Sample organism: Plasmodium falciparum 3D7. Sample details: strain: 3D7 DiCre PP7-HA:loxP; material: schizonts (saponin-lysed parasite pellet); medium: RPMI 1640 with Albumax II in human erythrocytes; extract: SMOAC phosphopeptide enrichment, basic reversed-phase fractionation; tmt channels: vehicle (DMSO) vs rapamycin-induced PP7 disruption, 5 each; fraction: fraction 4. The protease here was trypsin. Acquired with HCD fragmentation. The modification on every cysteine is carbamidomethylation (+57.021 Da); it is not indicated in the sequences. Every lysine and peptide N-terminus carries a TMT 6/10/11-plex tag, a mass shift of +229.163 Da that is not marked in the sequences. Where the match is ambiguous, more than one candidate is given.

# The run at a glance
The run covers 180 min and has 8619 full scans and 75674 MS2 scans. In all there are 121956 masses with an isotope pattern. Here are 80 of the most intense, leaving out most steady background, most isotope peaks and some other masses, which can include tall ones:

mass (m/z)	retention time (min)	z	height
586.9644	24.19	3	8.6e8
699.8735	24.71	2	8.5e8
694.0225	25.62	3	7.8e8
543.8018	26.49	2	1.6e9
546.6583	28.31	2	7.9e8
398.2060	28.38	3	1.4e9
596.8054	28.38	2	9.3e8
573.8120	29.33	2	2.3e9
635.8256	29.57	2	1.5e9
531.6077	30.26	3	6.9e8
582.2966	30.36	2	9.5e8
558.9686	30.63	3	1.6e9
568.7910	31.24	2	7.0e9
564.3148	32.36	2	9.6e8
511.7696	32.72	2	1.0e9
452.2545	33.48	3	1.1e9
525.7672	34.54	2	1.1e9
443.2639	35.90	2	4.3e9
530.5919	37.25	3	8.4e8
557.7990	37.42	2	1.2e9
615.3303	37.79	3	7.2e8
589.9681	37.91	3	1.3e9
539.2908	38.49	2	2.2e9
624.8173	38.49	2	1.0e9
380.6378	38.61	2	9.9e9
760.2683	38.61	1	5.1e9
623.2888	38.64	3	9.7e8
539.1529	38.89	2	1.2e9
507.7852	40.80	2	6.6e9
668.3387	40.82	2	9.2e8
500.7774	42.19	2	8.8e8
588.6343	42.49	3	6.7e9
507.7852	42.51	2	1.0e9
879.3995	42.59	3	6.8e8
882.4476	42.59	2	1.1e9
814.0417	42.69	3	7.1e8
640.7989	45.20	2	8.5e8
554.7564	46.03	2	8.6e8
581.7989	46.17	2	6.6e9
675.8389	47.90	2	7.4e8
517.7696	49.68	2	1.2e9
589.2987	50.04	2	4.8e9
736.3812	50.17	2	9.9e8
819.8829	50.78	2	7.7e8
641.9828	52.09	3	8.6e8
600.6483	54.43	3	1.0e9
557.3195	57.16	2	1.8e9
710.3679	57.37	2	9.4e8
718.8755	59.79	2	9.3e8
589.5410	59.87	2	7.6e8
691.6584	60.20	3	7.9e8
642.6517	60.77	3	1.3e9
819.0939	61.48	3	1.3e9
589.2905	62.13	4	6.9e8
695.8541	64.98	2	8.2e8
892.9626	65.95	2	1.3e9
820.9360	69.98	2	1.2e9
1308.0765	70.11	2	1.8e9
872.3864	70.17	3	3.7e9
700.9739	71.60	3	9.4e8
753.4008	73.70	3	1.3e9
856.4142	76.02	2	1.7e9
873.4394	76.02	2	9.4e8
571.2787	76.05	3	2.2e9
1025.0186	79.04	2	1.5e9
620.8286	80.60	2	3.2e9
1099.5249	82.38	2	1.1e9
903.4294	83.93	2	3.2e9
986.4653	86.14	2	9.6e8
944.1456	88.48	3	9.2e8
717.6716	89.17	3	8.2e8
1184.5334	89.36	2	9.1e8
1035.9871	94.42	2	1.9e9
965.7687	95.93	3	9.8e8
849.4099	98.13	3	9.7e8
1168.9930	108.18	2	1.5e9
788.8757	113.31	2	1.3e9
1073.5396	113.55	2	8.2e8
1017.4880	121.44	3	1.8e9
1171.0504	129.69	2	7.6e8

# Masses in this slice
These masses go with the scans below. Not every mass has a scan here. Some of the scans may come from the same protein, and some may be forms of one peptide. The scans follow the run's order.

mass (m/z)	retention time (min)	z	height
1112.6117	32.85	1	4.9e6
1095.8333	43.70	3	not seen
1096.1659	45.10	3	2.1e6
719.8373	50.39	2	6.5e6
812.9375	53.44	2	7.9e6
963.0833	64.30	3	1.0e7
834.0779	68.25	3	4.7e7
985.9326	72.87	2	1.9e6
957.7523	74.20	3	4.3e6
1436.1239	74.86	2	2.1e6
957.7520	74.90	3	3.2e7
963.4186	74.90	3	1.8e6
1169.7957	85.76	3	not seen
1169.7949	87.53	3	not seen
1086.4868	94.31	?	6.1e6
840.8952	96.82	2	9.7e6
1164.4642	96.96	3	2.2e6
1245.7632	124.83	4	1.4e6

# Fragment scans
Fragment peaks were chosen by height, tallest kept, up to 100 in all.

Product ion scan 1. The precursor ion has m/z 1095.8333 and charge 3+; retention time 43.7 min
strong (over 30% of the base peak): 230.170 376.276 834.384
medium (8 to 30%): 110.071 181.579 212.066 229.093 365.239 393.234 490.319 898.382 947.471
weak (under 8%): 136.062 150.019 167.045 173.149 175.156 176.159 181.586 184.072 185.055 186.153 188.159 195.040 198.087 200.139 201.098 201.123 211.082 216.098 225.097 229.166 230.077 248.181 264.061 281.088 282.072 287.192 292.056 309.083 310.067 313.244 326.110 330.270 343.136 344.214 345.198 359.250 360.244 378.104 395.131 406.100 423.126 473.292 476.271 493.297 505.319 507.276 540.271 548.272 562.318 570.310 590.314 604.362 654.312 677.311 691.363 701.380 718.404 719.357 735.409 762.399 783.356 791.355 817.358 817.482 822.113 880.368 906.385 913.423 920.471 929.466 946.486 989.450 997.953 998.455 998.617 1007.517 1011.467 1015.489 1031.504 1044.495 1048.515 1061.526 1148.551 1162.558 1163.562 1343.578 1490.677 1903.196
Interpreted peaks: 376.276 = y1 +K, 490.319 = y2 +N, 604.362 = y3 +N, 718.404 = y4 +N, 946.486 = y6 +NN, 1061.526 = y7 +N[Deamidated], 1148.551 = y8 +S, 1490.677 = y11 +NNN, 393.234 = b1 +Y, 540.271 = b2 +M[Oxidation], 654.312 = b3 +N, 783.356 = b4 +E, 898.382 = b5 +D, 1011.467 = b6 +I, 359.250 = y1-NH3, 473.292 = y2-NH3, 701.380 = y4-NH3, 929.466 = y6-NH3, 1044.495 = y7-NH3, 476.271 = b2-CH4SO, 590.314 = b3-CH4SO, 719.357 = b4-CH4SO, 834.384 = b5-CH4SO, 880.368 = b5-H2O, 947.471 = b6-CH4SO, 1048.515 = b7-CH4SO, 1162.558 = b8-CH4SO, 365.239 = a1, 343.136 = NNN internal, 230.170 = intact tag, 1163.562 = b8-CH4SO isotope
Possible sequences:
1. YM[Oxidation]NEDITNNNNNINNNSN[Deamidated]NNNNNK (0.45)
2. YM[Oxidation]NEDITNNNNNINNNSNNN[Deamidated]NNNK (0.35)
3. YM[Oxidation]NEDITNNNNNINNNSNN[Deamidated]NNNNK (0.15)

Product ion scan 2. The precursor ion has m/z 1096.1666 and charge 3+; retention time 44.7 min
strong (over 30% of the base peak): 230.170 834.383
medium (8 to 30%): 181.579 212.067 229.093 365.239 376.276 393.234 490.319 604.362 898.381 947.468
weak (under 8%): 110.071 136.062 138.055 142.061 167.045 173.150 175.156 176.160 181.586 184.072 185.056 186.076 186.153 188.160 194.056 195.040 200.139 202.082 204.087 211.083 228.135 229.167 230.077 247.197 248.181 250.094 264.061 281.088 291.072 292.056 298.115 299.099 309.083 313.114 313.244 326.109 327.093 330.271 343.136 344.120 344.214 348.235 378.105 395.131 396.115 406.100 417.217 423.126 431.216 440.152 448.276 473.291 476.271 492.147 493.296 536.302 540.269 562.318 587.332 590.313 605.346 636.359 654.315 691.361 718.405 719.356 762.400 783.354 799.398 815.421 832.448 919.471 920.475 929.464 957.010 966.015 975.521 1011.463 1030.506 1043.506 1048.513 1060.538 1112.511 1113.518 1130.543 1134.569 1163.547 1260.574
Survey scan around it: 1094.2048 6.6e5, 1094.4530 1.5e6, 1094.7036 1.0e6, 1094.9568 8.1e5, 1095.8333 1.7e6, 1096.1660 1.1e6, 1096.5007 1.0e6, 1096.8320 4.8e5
Interpreted peaks: 376.276 = y1 +K, 490.319 = y2 +N, 604.362 = y3 +N, 718.405 = y4 +N, 832.448 = y5 +N, 1060.538 = y7 +NN, 393.234 = b1 +Y, 540.269 = b2 +M[Oxidation], 654.315 = b3 +N, 783.354 = b4 +E, 898.381 = b5 +D, 1011.463 = b6 +I, 1112.511 = b7 +T, 473.291 = y2-NH3, 587.332 = y3-NH3, 815.421 = y5-NH3, 929.464 = y6-NH3, 1043.506 = y7-NH3, 1130.543 = y8-NH3, 476.271 = b2-CH4SO, 590.313 = b3-CH4SO, 719.356 = b4-CH4SO, 834.383 = b5-CH4SO, 947.468 = b6-CH4SO, 1048.513 = b7-CH4SO, 365.239 = a1, 343.136 = NNN internal, 344.120 = NNN[Deamidated] internal, 230.170 = intact tag, 1113.518 = b7 isotope
Possible sequences:
1. YM[Oxidation]NEDITNNNNN[Deamidated]INNNSNNNNNNK with an M+1 precursor (0.10)
2. YM[Oxidation]NEDITNNNN[Deamidated]NINNNSNNNNNNK with an M+1 precursor (0.10)
3. YM[Oxidation]NEDITNNN[Deamidated]NNINNNSNNNNNNK with an M+1 precursor (0.10)
4. YM[Oxidation]NEDITNNNNNIN[Deamidated]NNSNNNNNNK with an M+1 precursor (0.10)

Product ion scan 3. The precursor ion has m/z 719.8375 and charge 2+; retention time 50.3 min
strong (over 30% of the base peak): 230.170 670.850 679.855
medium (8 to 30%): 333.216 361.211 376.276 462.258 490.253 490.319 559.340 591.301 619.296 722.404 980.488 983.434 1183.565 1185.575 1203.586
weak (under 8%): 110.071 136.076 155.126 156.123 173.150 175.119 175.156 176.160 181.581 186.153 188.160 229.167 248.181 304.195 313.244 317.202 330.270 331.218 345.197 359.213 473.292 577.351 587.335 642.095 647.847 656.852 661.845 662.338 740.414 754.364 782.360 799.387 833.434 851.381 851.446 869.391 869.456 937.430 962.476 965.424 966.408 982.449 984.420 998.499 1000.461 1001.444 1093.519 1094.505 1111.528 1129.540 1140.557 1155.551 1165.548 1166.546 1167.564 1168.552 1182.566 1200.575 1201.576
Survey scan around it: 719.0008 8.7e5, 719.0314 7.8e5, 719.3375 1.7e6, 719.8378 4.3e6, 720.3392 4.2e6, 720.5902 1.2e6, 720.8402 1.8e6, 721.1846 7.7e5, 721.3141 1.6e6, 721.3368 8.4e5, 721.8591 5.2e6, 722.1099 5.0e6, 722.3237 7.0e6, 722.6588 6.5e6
Interpreted peaks: 376.276 = y1 +K, 490.319 = y2 +N, 361.211 = b1 +M, 490.253 = b2 +E, 619.296 = b3 +E, 782.360 = b4 +Y, 473.292 = y2-NH3, 559.340 = y3-H3PO4, 722.404 = y4-H3PO4, 851.446 = y5-H3PO4, 980.488 = y6-H3PO4, 851.381 = b5-H3PO4, 965.424 = b6-H3PO4, 333.216 = a1, 462.258 = a2, 591.301 = a3, 754.364 = a4, 670.850 = parent-H3PO4++, 136.076 = imm. Y, 230.170 = intact tag
Possible sequences:
1. MEEYS[Phospho]NK (0.99)

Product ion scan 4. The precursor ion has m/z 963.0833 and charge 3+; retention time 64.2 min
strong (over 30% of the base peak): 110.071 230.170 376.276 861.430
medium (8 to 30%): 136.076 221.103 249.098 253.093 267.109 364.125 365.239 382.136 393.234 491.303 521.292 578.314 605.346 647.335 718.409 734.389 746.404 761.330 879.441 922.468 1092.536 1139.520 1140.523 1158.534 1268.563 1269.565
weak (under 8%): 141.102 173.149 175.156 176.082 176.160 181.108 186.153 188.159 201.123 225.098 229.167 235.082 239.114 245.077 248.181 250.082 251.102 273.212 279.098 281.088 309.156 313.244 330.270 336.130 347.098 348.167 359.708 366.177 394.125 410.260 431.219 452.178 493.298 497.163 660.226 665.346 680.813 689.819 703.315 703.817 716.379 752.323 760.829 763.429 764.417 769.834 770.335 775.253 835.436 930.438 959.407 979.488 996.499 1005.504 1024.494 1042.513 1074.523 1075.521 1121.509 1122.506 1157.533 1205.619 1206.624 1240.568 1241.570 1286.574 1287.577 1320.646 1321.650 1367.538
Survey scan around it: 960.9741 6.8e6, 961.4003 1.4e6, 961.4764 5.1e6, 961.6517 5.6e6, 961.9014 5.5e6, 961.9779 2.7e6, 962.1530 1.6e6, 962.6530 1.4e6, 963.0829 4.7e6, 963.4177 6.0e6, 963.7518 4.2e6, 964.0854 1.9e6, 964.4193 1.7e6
Interpreted peaks: 376.276 = y1 +K, 491.303 = y2 +D, 605.346 = y3 +N, 734.389 = y4 +E, 835.436 = y5 +T, 922.468 = y6 +S, 393.234 = b1 +Y, 521.292 = b2 +Q, 578.314 = b3 +G, 959.407 = b6 +S[Phospho]VD, 716.379 = y4-H2O, 1005.504 = y7-CH4SO, 1092.536 = y8-CH4SO, 1205.619 = y9-CH4SO, 1320.646 = y10-CH4SO, 647.335 = b4-H3PO4, 746.404 = b5-H3PO4, 861.430 = b6-H3PO4, 1024.494 = b7-H3PO4, 1139.520 = b8-H3PO4, 1268.563 = b9-H3PO4, 703.315 = b10-H3PO4++, 760.829 = b11-H3PO4++, 365.239 = a1, 493.298 = a2, 201.123 = IS internal, 225.098 = HD-CO internal, 239.114 = EH-CO internal, 245.077 = DE internal, 249.098 = EH-H2O internal, 251.102 = DY-CO internal, 253.093 = HD internal, 267.109 = EH internal, 279.098 = DY internal, 364.125 = DEH-H2O internal, 366.177 = HDI internal, 382.136 = DEH internal, 394.125 = DYD internal, 497.163 = DEHD internal, 110.071 = imm. H, 136.076 = imm. Y, 230.170 = intact tag, 703.817 = b10-H3PO4++ isotope, 761.330 = b11-H3PO4++ isotope, 1140.523 = b8-H3PO4 isotope, 1206.624 = y9-CH4SO isotope, 1269.565 = b9-H3PO4 isotope, 1321.650 = y10-CH4SO isotope
Possible sequences:
1. YQGS[Phospho]VDYDEHDISM[Oxidation]STENDK (0.75)
2. YQGSVDYDEHDIS[Phospho]M[Oxidation]STENDK (0.20)

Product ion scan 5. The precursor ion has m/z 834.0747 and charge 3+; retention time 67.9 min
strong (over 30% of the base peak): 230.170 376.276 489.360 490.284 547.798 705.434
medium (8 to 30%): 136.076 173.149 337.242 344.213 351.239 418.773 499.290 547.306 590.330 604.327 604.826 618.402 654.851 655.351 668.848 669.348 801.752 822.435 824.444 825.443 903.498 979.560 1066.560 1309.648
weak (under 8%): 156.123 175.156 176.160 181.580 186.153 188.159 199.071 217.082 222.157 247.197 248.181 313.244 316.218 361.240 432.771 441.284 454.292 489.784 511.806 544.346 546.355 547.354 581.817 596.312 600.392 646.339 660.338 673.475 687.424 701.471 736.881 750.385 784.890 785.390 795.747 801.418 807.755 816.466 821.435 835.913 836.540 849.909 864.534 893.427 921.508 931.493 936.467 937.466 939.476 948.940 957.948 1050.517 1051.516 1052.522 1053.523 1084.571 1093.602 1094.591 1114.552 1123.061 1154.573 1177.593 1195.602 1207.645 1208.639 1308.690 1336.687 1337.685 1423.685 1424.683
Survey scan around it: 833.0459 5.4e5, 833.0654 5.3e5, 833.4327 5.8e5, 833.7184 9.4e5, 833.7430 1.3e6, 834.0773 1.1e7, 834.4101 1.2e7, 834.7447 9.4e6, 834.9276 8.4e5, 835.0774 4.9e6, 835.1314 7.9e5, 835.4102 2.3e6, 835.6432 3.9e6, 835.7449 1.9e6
Interpreted peaks: 376.276 = y1 +K, 489.360 = y2 +I, 618.402 = y3 +E, 705.434 = y4 +S, 344.213 = b1 +N, 701.471 = b2 +K, 351.239 = b2++, 864.534 = b3 +Y, 432.771 = b3++, 979.560 = b4 +D, 490.284 = b4++, 1093.602 = b5 +N, 547.306 = b5++, 1207.645 = b6 +N, 604.327 = b6++, 1336.687 = b7 +E, 668.848 = b7++, 750.385 = b8++ +Y, 600.392 = y3-H2O, 687.424 = y4-H2O, 816.466 = y5-H2O, 903.498 = y6-H3PO4, 1066.560 = y7-H3PO4, 1195.602 = y8-H3PO4, 1309.648 = y9-H3PO4, 1423.685 = y10-H3PO4, 660.338 = b7-NH3++, 784.890 = b9-H3PO4++, 316.218 = a1, 673.475 = a2, 836.540 = a3, 1308.690 = a7, 801.418 = parent-H3PO4+++, 199.071 = ES-H2O internal, 217.082 = ES internal, 136.076 = imm. Y, 230.170 = intact tag, 604.826 = b6++ isotope, 669.348 = b7++ isotope, 785.390 = b9-H3PO4++ isotope, 1208.639 = b6 isotope, 1337.685 = b7 isotope
Possible sequences:
1. NKYDNNEYS[Phospho]ESEIK (0.98)

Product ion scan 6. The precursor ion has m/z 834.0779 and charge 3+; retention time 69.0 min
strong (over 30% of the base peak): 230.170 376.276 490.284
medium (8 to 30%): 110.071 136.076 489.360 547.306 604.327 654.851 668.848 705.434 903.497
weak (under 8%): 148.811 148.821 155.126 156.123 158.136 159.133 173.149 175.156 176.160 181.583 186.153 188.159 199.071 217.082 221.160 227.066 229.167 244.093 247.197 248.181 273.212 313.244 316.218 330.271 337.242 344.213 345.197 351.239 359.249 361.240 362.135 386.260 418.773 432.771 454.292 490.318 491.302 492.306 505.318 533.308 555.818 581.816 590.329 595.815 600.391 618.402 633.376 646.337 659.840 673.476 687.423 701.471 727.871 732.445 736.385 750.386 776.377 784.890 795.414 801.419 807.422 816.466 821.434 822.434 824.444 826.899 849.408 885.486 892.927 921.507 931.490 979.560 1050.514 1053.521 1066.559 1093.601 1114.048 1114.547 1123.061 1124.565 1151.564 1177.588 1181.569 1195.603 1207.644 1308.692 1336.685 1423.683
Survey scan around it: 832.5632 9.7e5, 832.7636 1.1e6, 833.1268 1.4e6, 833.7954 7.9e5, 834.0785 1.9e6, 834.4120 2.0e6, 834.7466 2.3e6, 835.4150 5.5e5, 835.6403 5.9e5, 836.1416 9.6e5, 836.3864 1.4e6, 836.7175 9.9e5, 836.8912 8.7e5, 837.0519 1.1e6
The same precursor as scan 5. Shared peaks include that scan's b6++, b7, b7++, b8++, y1, y2, y3 and y4.
Interpreted peaks: 376.276 = y1 +K, 489.360 = y2 +I, 618.402 = y3 +E, 705.434 = y4 +S, 344.213 = b1 +N, 701.471 = b2 +K, 351.239 = b2++, 432.771 = b3++ +Y, 979.560 = b4 +D, 490.284 = b4++, 1093.601 = b5 +N, 547.306 = b5++, 1207.644 = b6 +N, 604.327 = b6++, 1336.685 = b7 +E, 668.848 = b7++, 750.386 = b8++ +Y, 359.249 = y1-NH3, 600.391 = y3-H2O, 687.423 = y4-H2O, 816.466 = y5-H2O, 903.497 = y6-H3PO4, 1066.559 = y7-H3PO4, 1195.603 = y8-H3PO4, 1423.683 = y10-H3PO4, 595.815 = b6-NH3++, 659.840 = b7-H2O++, 784.890 = b9-H3PO4++, 849.408 = b10-H3PO4++, 892.927 = b11-H3PO4++, 316.218 = a1, 673.476 = a2, 1308.692 = a7, 801.419 = parent-H3PO4+++, 199.071 = ES-H2O internal, 217.082 = ES internal, 244.093 = NE internal, 136.076 = imm. Y, 230.170 = intact tag
Possible sequences:
1. NKYDNNEYS[Phospho]ESEIK (0.99)

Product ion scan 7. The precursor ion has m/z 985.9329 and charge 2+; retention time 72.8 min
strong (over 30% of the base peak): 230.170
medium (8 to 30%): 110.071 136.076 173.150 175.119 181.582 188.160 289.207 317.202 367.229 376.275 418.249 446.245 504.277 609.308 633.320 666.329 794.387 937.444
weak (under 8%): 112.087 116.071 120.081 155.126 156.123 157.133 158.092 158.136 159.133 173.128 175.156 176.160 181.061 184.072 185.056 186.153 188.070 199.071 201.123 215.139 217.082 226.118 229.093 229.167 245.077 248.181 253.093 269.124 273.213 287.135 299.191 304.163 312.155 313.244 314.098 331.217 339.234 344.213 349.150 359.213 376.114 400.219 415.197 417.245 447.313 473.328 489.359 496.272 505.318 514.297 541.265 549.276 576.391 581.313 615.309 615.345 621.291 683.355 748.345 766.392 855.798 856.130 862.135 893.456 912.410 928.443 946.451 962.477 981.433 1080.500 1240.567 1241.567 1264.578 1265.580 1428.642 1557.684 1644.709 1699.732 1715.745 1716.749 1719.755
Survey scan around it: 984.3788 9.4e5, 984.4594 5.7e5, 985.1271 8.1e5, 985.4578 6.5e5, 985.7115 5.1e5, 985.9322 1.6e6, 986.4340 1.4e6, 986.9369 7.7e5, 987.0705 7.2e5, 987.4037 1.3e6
Interpreted peaks: 175.119 = y1 +R, 304.163 = y2 +E, 417.245 = y3 +L, 504.277 = y4 +S, 633.320 = y5 +E, 748.345 = y6 +D, 317.202 = b1 +S, 446.245 = b2 +E, 609.308 = b3 +Y, 666.329 = b4 +G, 794.387 = b5 +Q, 893.456 = b6 +V, 158.092 = y1-NH3, 287.135 = y2-NH3, 400.219 = y3-NH3, 615.309 = y5-H2O, 1264.578 = y11-H3PO4, 962.477 = b7-H3PO4, 1240.567 = b9-H3PO4, 289.207 = a1, 418.249 = a2, 581.313 = a3, 766.392 = a5, 349.150 = YGQ internal, 112.087 = imm. R-NH3, 136.076 = imm. Y, 230.170 = intact tag
Possible sequences:
1. SEYGQVS[Phospho]YDESLER (0.99)

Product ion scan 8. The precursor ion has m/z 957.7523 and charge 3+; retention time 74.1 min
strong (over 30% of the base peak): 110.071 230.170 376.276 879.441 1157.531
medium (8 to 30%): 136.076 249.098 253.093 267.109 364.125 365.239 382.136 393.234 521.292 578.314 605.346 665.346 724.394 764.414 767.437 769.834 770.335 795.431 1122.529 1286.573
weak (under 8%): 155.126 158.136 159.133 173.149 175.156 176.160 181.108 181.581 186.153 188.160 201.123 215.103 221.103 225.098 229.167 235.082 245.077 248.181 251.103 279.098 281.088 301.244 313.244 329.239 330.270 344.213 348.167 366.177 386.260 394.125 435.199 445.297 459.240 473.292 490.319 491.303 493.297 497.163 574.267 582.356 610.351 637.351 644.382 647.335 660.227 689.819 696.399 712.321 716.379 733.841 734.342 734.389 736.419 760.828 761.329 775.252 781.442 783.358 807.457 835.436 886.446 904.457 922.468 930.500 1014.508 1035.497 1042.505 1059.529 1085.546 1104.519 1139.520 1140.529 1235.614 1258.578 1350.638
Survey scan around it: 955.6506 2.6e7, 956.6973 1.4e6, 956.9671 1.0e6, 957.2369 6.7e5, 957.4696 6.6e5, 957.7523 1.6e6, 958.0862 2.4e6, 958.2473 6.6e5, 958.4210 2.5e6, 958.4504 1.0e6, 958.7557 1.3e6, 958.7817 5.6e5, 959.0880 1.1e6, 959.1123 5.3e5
Interpreted peaks: 376.276 = y1 +K, 491.303 = y2 +D, 605.346 = y3 +N, 734.389 = y4 +E, 835.436 = y5 +T, 393.234 = b1 +Y, 521.292 = b2 +Q, 578.314 = b3 +G, 665.346 = b4 +S, 764.414 = b5 +V, 879.441 = b6 +D, 1042.505 = b7 +Y, 1157.531 = b8 +D, 1286.573 = b9 +E, 712.321 = b10++ +H, 769.834 = b11++ +D, 473.292 = y2-H2O, 716.379 = y4-H2O, 904.457 = y6-H3PO4, 1035.497 = y7-H3PO4, 1122.529 = y8-H3PO4, 1235.614 = y9-H3PO4, 1350.638 = y10-H3PO4, 647.335 = b4-H2O, 1139.520 = b8-H2O, 760.828 = b11-H2O++, 365.239 = a1, 493.297 = a2, 637.351 = a4, 736.419 = a5, 1014.508 = a7, 1258.578 = a9, 201.123 = IS internal, 215.103 = VD internal, 225.098 = HD-CO internal, 245.077 = DE internal, 249.098 = EH-H2O internal, 251.103 = DY-CO internal, 253.093 = HD internal, 267.109 = EH internal, 279.098 = DY internal, 364.125 = DEH-H2O internal, 366.177 = HDI internal, 382.136 = DEH internal, 394.125 = DYD internal, 497.163 = DEHD internal, 110.071 = imm. H, 136.076 = imm. Y, 230.170 = intact tag, 761.329 = b11-H2O++ isotope, 770.335 = b11++ isotope
Possible sequences:
1. YQGSVDYDEHDISMS[Phospho]TENDK (0.60)
2. YQGSVDYDEHDIS[Phospho]MSTENDK (0.35)

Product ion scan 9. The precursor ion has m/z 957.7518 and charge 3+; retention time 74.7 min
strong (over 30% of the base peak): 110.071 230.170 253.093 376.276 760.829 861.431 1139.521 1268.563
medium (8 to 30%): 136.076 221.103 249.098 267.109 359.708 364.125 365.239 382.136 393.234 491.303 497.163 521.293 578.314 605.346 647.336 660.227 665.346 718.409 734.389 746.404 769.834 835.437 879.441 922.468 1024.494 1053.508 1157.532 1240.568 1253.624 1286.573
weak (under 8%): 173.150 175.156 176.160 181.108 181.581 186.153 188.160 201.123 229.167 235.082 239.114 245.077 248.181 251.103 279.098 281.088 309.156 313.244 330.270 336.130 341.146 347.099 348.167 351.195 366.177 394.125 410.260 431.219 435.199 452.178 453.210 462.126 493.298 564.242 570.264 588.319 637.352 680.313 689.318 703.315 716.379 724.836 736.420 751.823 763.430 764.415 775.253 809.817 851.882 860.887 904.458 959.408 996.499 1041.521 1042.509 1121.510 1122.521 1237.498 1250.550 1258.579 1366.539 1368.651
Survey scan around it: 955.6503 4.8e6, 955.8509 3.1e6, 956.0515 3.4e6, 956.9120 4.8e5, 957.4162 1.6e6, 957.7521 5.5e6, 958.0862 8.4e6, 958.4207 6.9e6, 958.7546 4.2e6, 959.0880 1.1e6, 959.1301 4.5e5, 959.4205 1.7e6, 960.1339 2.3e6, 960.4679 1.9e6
Interpreted peaks: 376.276 = y1 +K, 491.303 = y2 +D, 605.346 = y3 +N, 734.389 = y4 +E, 835.437 = y5 +T, 922.468 = y6 +S, 1053.508 = y7 +M, 1253.624 = y9 +IS, 1368.651 = y10 +D, 393.234 = b1 +Y, 521.293 = b2 +Q, 578.314 = b3 +G, 959.408 = b6 +S[Phospho]VD, 1237.498 = b8 +YD, 1366.539 = b9 +E, 809.817 = b11++ +HD, 588.319 = y3-NH3, 716.379 = y4-H2O, 904.458 = y6-H2O, 1122.521 = y8-H2O, 647.336 = b4-H3PO4, 746.404 = b5-H3PO4, 861.431 = b6-H3PO4, 1024.494 = b7-H3PO4, 1139.521 = b8-H3PO4, 1268.563 = b9-H3PO4, 703.315 = b10-H3PO4++, 760.829 = b11-H3PO4++, 860.887 = b13-H3PO4++, 365.239 = a1, 493.298 = a2, 201.123 = IS internal, 239.114 = EH-CO internal, 245.077 = DE internal, 249.098 = EH-H2O internal, 251.103 = DY-CO internal, 253.093 = HD internal, 267.109 = EH internal, 279.098 = DY internal, 364.125 = DEH-H2O internal, 366.177 = HDI internal, 382.136 = DEH internal, 394.125 = DYD internal, 453.210 = HDIS internal, 497.163 = DEHD internal, 110.071 = imm. H, 136.076 = imm. Y, 230.170 = intact tag
Possible sequences:
1. YQGS[Phospho]VDYDEHDISMSTENDK (0.99)

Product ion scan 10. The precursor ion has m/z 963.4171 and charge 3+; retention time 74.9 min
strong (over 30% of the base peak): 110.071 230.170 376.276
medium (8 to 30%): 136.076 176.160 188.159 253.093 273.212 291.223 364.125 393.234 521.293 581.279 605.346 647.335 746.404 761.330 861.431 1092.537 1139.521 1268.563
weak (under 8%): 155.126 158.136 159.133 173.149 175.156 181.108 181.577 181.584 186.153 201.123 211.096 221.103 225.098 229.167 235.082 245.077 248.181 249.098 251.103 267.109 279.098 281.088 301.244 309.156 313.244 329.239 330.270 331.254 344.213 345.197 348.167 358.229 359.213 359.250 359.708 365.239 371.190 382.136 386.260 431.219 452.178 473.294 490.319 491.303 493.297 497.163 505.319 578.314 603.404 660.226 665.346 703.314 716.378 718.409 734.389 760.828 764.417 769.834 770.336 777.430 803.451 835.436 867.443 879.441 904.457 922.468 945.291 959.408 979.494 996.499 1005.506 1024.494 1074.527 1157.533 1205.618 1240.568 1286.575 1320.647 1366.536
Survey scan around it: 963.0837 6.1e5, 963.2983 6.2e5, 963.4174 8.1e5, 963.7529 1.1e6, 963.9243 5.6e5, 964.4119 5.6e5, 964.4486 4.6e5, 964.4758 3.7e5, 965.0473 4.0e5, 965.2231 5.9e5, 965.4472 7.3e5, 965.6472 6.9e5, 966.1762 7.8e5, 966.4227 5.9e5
Interpreted peaks: 376.276 = y1 +K, 491.303 = y2 +D, 605.346 = y3 +N, 734.389 = y4 +E, 835.436 = y5 +T, 922.468 = y6 +S, 393.234 = b1 +Y, 521.293 = b2 +Q, 578.314 = b3 +G, 959.408 = b6 +S[Phospho]VD, 1366.536 = b9 +YDE, 359.250 = y1-NH3, 473.294 = y2-H2O, 716.378 = y4-H2O, 904.457 = y6-H2O, 1005.506 = y7-CH4SO, 1092.537 = y8-CH4SO, 1205.618 = y9-CH4SO, 1320.647 = y10-CH4SO, 647.335 = b4-H3PO4, 746.404 = b5-H3PO4, 861.431 = b6-H3PO4, 1024.494 = b7-H3PO4, 1139.521 = b8-H3PO4, 1268.563 = b9-H3PO4, 703.314 = b10-H3PO4++, 760.828 = b11-H3PO4++, 365.239 = a1, 493.297 = a2, 364.125 = DEH-H2O internal, 382.136 = DEH internal, 497.163 = DEHD internal, 110.071 = imm. H, 136.076 = imm. Y, 230.170 = intact tag, 761.330 = b11-H3PO4++ isotope
Possible sequences:
1. YQGS[Phospho]VDYDEHDISM[Oxidation]STENDK with an M+1 precursor (0.95)

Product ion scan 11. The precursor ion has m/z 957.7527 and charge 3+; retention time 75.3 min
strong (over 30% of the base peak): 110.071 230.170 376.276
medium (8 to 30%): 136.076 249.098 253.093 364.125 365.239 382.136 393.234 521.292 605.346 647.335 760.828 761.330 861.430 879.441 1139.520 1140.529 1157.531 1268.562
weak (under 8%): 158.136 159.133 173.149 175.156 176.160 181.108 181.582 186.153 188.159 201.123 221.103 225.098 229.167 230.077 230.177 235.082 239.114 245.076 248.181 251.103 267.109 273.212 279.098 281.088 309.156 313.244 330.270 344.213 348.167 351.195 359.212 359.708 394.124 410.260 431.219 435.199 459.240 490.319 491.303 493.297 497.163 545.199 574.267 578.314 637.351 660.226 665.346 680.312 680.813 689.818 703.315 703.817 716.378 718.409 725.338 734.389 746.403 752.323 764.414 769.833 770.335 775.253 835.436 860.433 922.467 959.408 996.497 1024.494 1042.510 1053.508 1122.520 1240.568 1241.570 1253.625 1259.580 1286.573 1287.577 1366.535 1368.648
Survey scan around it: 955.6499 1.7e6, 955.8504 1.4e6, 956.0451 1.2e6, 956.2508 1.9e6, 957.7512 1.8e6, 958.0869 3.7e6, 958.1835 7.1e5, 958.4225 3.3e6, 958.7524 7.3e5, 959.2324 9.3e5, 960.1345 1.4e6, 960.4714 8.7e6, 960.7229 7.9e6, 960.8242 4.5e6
The same precursor as scan 9. Recurring here: scan 9's y2, y3, y4, y5, y6, y7, y9 and y10.
Interpreted peaks: 376.276 = y1 +K, 491.303 = y2 +D, 605.346 = y3 +N, 734.389 = y4 +E, 835.436 = y5 +T, 922.467 = y6 +S, 1053.508 = y7 +M, 1253.625 = y9 +IS, 1368.648 = y10 +D, 393.234 = b1 +Y, 521.292 = b2 +Q, 578.314 = b3 +G, 959.408 = b6 +S[Phospho]VD, 1366.535 = b9 +YDE, 716.378 = y4-H2O, 1122.520 = y8-H2O, 647.335 = b4-H3PO4, 746.403 = b5-H3PO4, 861.430 = b6-H3PO4, 1024.494 = b7-H3PO4, 1139.520 = b8-H3PO4, 1268.562 = b9-H3PO4, 703.315 = b10-H3PO4++, 760.828 = b11-H3PO4++, 365.239 = a1, 493.297 = a2, 201.123 = IS internal, 225.098 = HD-CO internal, 230.077 = ND internal, 239.114 = EH-CO internal, 245.076 = DE internal, 249.098 = EH-H2O internal, 251.103 = DY-CO internal, 253.093 = HD internal, 267.109 = EH internal, 279.098 = DY internal, 364.125 = DEH-H2O internal, 382.136 = DEH internal, 394.124 = DYD internal, 497.163 = DEHD internal, 545.199 = YDEH internal, 110.071 = imm. H, 136.076 = imm. Y, 230.170 = intact tag, 703.817 = b10-H3PO4++ isotope, 761.330 = b11-H3PO4++ isotope, 1140.529 = b8-H3PO4 isotope
Possible sequences:
1. YQGS[Phospho]VDYDEHDISMSTENDK (0.99)

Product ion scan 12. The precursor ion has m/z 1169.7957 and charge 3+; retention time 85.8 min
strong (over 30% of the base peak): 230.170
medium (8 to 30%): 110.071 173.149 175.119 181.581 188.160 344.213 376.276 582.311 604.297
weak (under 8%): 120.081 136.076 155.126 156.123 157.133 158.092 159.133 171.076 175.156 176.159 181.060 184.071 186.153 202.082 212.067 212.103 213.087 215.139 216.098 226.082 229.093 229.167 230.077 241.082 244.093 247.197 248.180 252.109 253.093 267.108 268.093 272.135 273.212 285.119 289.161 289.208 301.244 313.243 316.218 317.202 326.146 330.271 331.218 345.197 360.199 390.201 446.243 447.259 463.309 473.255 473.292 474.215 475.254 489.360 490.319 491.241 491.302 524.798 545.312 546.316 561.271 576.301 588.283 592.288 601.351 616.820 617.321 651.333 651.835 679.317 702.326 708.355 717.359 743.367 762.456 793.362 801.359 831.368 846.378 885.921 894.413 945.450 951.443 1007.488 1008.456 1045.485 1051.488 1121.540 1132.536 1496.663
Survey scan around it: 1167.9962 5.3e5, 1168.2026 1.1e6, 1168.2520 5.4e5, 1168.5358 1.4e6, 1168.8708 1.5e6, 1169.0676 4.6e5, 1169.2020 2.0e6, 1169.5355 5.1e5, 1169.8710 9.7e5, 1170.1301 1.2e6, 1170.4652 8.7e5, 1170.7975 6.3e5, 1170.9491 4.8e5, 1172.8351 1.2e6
Interpreted peaks: 175.119 = y1 +R, 289.161 = y2 +N, 360.199 = y3 +A, 491.241 = y4 +M, 592.288 = y5 +T, 679.317 = y6 +S, 793.362 = y7 +N, 894.413 = y8 +T, 1008.456 = y9 +N, 1121.540 = y10 +I, 561.271 = y10++, 344.213 = b1 +N, 475.254 = b2 +M, 604.297 = b3 +E, 524.798 = b5++ +SK, 582.311 = b6++ +D, 158.092 = y1-NH3, 272.135 = y2-NH3, 474.215 = y4-NH3, 616.820 = b7-H3PO4++, 717.359 = b9-H3PO4++, 316.218 = a1, 447.259 = a2, 576.301 = a3, 230.170 = intact tag, 617.321 = b7-H3PO4++ isotope
Possible sequences:
1. NMESKDS[Phospho]SNS[Phospho]M[Oxidation]S[Phospho]NMEINTNSTMANR (0.60)
2. NMESKDS[Phospho]S[Phospho]NSM[Oxidation]S[Phospho]NMEINTNSTMANR (0.10)
3. NMESKDS[Phospho]S[Phospho]NS[Phospho]MSNM[Oxidation]EINTNSTMANR (0.10)
4. NMESKDSS[Phospho]NS[Phospho]M[Oxidation]S[Phospho]NMEINTNSTMANR (0.10)

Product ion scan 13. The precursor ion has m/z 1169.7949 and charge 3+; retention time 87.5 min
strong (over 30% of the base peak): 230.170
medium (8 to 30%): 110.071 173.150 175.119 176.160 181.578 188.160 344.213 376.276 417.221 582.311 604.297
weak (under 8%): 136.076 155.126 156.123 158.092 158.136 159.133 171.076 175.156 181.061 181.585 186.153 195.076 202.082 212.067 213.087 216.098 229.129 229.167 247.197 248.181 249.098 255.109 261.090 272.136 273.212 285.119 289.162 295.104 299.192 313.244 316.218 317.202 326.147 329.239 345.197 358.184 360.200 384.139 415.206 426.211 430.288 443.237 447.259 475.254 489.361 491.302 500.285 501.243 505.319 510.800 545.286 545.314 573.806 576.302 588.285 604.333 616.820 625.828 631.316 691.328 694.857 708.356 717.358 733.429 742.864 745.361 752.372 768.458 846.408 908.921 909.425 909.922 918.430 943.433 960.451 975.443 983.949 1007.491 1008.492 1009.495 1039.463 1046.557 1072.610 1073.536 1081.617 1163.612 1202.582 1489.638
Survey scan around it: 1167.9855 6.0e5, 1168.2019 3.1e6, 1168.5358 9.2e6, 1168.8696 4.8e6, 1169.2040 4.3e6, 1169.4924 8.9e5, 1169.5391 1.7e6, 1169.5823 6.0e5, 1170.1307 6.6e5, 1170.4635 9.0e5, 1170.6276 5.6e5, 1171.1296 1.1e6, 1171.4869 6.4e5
Interpreted peaks: -
Possible sequences: unassigned

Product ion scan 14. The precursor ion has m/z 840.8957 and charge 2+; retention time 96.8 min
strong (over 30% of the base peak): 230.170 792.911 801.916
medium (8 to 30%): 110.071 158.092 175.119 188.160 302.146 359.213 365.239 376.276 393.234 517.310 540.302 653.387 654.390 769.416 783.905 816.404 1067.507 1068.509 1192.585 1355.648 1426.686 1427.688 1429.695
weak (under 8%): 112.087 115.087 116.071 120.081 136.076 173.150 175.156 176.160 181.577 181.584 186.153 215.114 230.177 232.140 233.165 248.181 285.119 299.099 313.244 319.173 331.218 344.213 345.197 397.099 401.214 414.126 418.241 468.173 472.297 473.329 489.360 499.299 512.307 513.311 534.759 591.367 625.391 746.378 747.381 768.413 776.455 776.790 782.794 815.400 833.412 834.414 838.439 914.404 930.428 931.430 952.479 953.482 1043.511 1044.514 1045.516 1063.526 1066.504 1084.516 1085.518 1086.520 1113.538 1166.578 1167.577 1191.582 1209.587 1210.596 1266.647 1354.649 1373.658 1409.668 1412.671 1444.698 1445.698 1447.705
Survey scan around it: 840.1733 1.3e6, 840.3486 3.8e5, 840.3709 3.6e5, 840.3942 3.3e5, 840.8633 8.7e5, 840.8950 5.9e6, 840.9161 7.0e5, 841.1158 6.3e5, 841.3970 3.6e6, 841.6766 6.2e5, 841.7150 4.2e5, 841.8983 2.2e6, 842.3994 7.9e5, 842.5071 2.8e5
Interpreted peaks: 175.119 = y1 +R, 232.140 = y2 +G, 319.173 = y3 +S, 418.241 = y4 +V, 517.310 = y5 +V, 746.378 = y7 +ND, 393.234 = b1 +Y, 540.302 = b2 +F, 653.387 = b3 +I, 768.413 = b4 +D, 158.092 = y1-NH3, 215.114 = y2-NH3, 302.146 = y3-NH3, 401.214 = y4-NH3, 499.299 = y5-H2O, 815.400 = y8-H3PO4, 930.428 = y9-H3PO4, 1043.511 = y10-H3PO4, 1066.504 = b7-H3PO4, 365.239 = a1, 512.307 = a2, 625.391 = a3, 112.087 = imm. R-NH3, 120.081 = imm. F, 136.076 = imm. Y, 230.170 = intact tag
Possible sequences:
1. YFIDS[Phospho]NDVVSGR (0.99)

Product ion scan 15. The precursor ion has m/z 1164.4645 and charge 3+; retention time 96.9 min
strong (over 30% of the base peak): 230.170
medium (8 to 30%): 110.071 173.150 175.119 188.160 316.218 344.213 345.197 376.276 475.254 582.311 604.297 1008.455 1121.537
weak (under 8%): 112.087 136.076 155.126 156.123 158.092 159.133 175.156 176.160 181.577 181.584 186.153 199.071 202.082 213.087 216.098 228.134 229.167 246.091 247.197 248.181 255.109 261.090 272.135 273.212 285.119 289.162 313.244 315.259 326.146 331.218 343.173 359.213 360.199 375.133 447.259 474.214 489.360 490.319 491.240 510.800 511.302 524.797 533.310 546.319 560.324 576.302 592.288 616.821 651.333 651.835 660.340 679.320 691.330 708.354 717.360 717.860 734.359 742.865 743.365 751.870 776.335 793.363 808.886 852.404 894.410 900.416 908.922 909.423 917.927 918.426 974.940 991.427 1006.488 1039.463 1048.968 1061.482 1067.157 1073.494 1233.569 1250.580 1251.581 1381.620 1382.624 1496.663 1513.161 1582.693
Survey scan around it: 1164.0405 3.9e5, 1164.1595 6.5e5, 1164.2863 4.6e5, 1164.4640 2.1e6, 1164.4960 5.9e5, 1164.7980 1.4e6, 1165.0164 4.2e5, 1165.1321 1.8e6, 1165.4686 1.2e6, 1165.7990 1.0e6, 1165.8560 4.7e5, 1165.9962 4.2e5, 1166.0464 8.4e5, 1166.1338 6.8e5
Interpreted peaks: 175.119 = y1 +R, 289.162 = y2 +N, 360.199 = y3 +A, 491.240 = y4 +M, 592.288 = y5 +T, 679.320 = y6 +S, 793.363 = y7 +N, 894.410 = y8 +T, 1008.455 = y9 +N, 1121.537 = y10 +I, 1250.580 = y11 +E, 1381.620 = y12 +M, 344.213 = b1 +N, 475.254 = b2 +M, 604.297 = b3 +E, 691.330 = b4 +S, 524.797 = b5++ +K, 582.311 = b6++ +D, 158.092 = y1-NH3, 272.135 = y2-NH3, 343.173 = y3-NH3, 474.214 = y4-NH3, 776.335 = y7-NH3, 991.427 = y9-NH3, 616.821 = b7-H3PO4++, 660.340 = b8-H3PO4++, 717.360 = b9-H3PO4++, 316.218 = a1, 447.259 = a2, 576.302 = a3, 375.133 = NME internal, 560.324 = SKD internal, 112.087 = imm. R-NH3, 230.170 = intact tag, 717.860 = b9-H3PO4++ isotope, 1251.581 = y11 isotope, 1382.624 = y12 isotope
Possible sequences:
1. NMESKDS[Phospho]SNS[Phospho]MS[Phospho]NMEINTNSTMANR (0.60)
2. NMESKDS[Phospho]S[Phospho]NS[Phospho]MSNMEINTNSTMANR (0.20)
3. NMESKDSS[Phospho]NS[Phospho]MS[Phospho]NMEINTNSTMANR (0.10)

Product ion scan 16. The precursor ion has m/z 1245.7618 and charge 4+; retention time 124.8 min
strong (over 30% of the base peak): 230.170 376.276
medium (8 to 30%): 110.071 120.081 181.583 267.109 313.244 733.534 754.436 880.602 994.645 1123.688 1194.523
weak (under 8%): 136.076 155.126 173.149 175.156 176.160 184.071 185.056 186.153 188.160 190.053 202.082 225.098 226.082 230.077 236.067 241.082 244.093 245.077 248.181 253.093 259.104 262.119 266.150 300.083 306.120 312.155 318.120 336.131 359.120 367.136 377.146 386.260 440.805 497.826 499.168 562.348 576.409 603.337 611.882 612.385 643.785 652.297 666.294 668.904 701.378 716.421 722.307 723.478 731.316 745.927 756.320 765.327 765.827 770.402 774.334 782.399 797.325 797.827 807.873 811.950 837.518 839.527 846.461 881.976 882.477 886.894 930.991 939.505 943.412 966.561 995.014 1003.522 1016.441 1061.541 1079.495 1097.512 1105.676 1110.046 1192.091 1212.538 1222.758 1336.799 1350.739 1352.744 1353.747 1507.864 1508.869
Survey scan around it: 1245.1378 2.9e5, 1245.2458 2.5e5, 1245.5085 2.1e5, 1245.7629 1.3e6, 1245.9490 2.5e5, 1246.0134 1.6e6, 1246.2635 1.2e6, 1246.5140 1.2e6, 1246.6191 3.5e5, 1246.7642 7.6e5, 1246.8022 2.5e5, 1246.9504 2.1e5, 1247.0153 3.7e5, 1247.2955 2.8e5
Interpreted peaks: 376.276 = y1 +K, 603.337 = b3 +EIM, 716.421 = b4 +L, 110.071 = imm. H, 120.081 = imm. F, 136.076 = imm. Y, 230.170 = intact tag
Possible sequences:
1. EIMLHGGM[Oxidation]M[Oxidation]GGVNYSDMEHDEDNLDVDDEDEQMFS[Phospho]YNK (0.15)
2. EIMLHGGM[Oxidation]MGGVNY[Phospho]SDMEHDEDNLDVDDEDEQM[Oxidation]FSYNK (0.05)
3. EIMLHGGMM[Oxidation]GGVNY[Phospho]SDMEHDEDNLDVDDEDEQM[Oxidation]FSYNK (0.05)

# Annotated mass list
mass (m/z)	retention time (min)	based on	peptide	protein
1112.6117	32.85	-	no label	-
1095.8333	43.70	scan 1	YM[Oxidation]NEDITNNNNNINNNSN[Deamidated]NNNNNK (site uncertain)	PFC0245c
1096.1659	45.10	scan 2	YM[Oxidation]NEDITNNNNN[Deamidated]INNNSNNNNNNK with an M+1 precursor (only a guess)	PFC0245c, if the peptide is right
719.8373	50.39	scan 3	MEEYS[Phospho]NK	PFC0245c
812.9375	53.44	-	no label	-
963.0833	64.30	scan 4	YQGS[Phospho]VDYDEHDISM[Oxidation]STENDK (site uncertain)	PFC0245c
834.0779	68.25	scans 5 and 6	NKYDNNEYS[Phospho]ESEIK	PFC0245c
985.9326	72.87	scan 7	SEYGQVS[Phospho]YDESLER	PFC0245c
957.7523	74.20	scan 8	YQGSVDYDEHDISMS[Phospho]TENDK (site uncertain)	PFC0245c
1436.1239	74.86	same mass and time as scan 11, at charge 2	YQGS[Phospho]VDYDEHDISMSTENDK	PFC0245c
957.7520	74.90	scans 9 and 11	YQGS[Phospho]VDYDEHDISMSTENDK	PFC0245c
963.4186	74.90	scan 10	YQGS[Phospho]VDYDEHDISM[Oxidation]STENDK with an M+1 precursor	PFC0245c
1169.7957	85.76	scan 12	NMESKDS[Phospho]SNS[Phospho]M[Oxidation]S[Phospho]NMEINTNSTMANR (site uncertain)	PFC0245c
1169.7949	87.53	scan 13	no label	-
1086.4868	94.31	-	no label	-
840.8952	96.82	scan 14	YFIDS[Phospho]NDVVSGR	PFC0245c
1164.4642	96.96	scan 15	NMESKDS[Phospho]SNS[Phospho]MS[Phospho]NMEINTNSTMANR (site uncertain)	PFC0245c
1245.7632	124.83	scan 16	EIMLHGGM[Oxidation]M[Oxidation]GGVNYSDMEHDEDNLDVDDEDEQMFS[Phospho]YNK (only a guess)	PFC0245c, if the peptide is right

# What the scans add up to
- Scans 1, 3, 4, 5, 6, 7, 8, 9, 10, 11, 12, 14 and 15: 7 peptides of Protein DOP1 homolog PFC0245c (PFC0245c, O97239). These scans cover residues 454-467, 492-511, 883-894, 961-967, 982-995, 1014-1038 and 1355-1378 of its 3933 residues. Scans 2 and 16 may belong here too.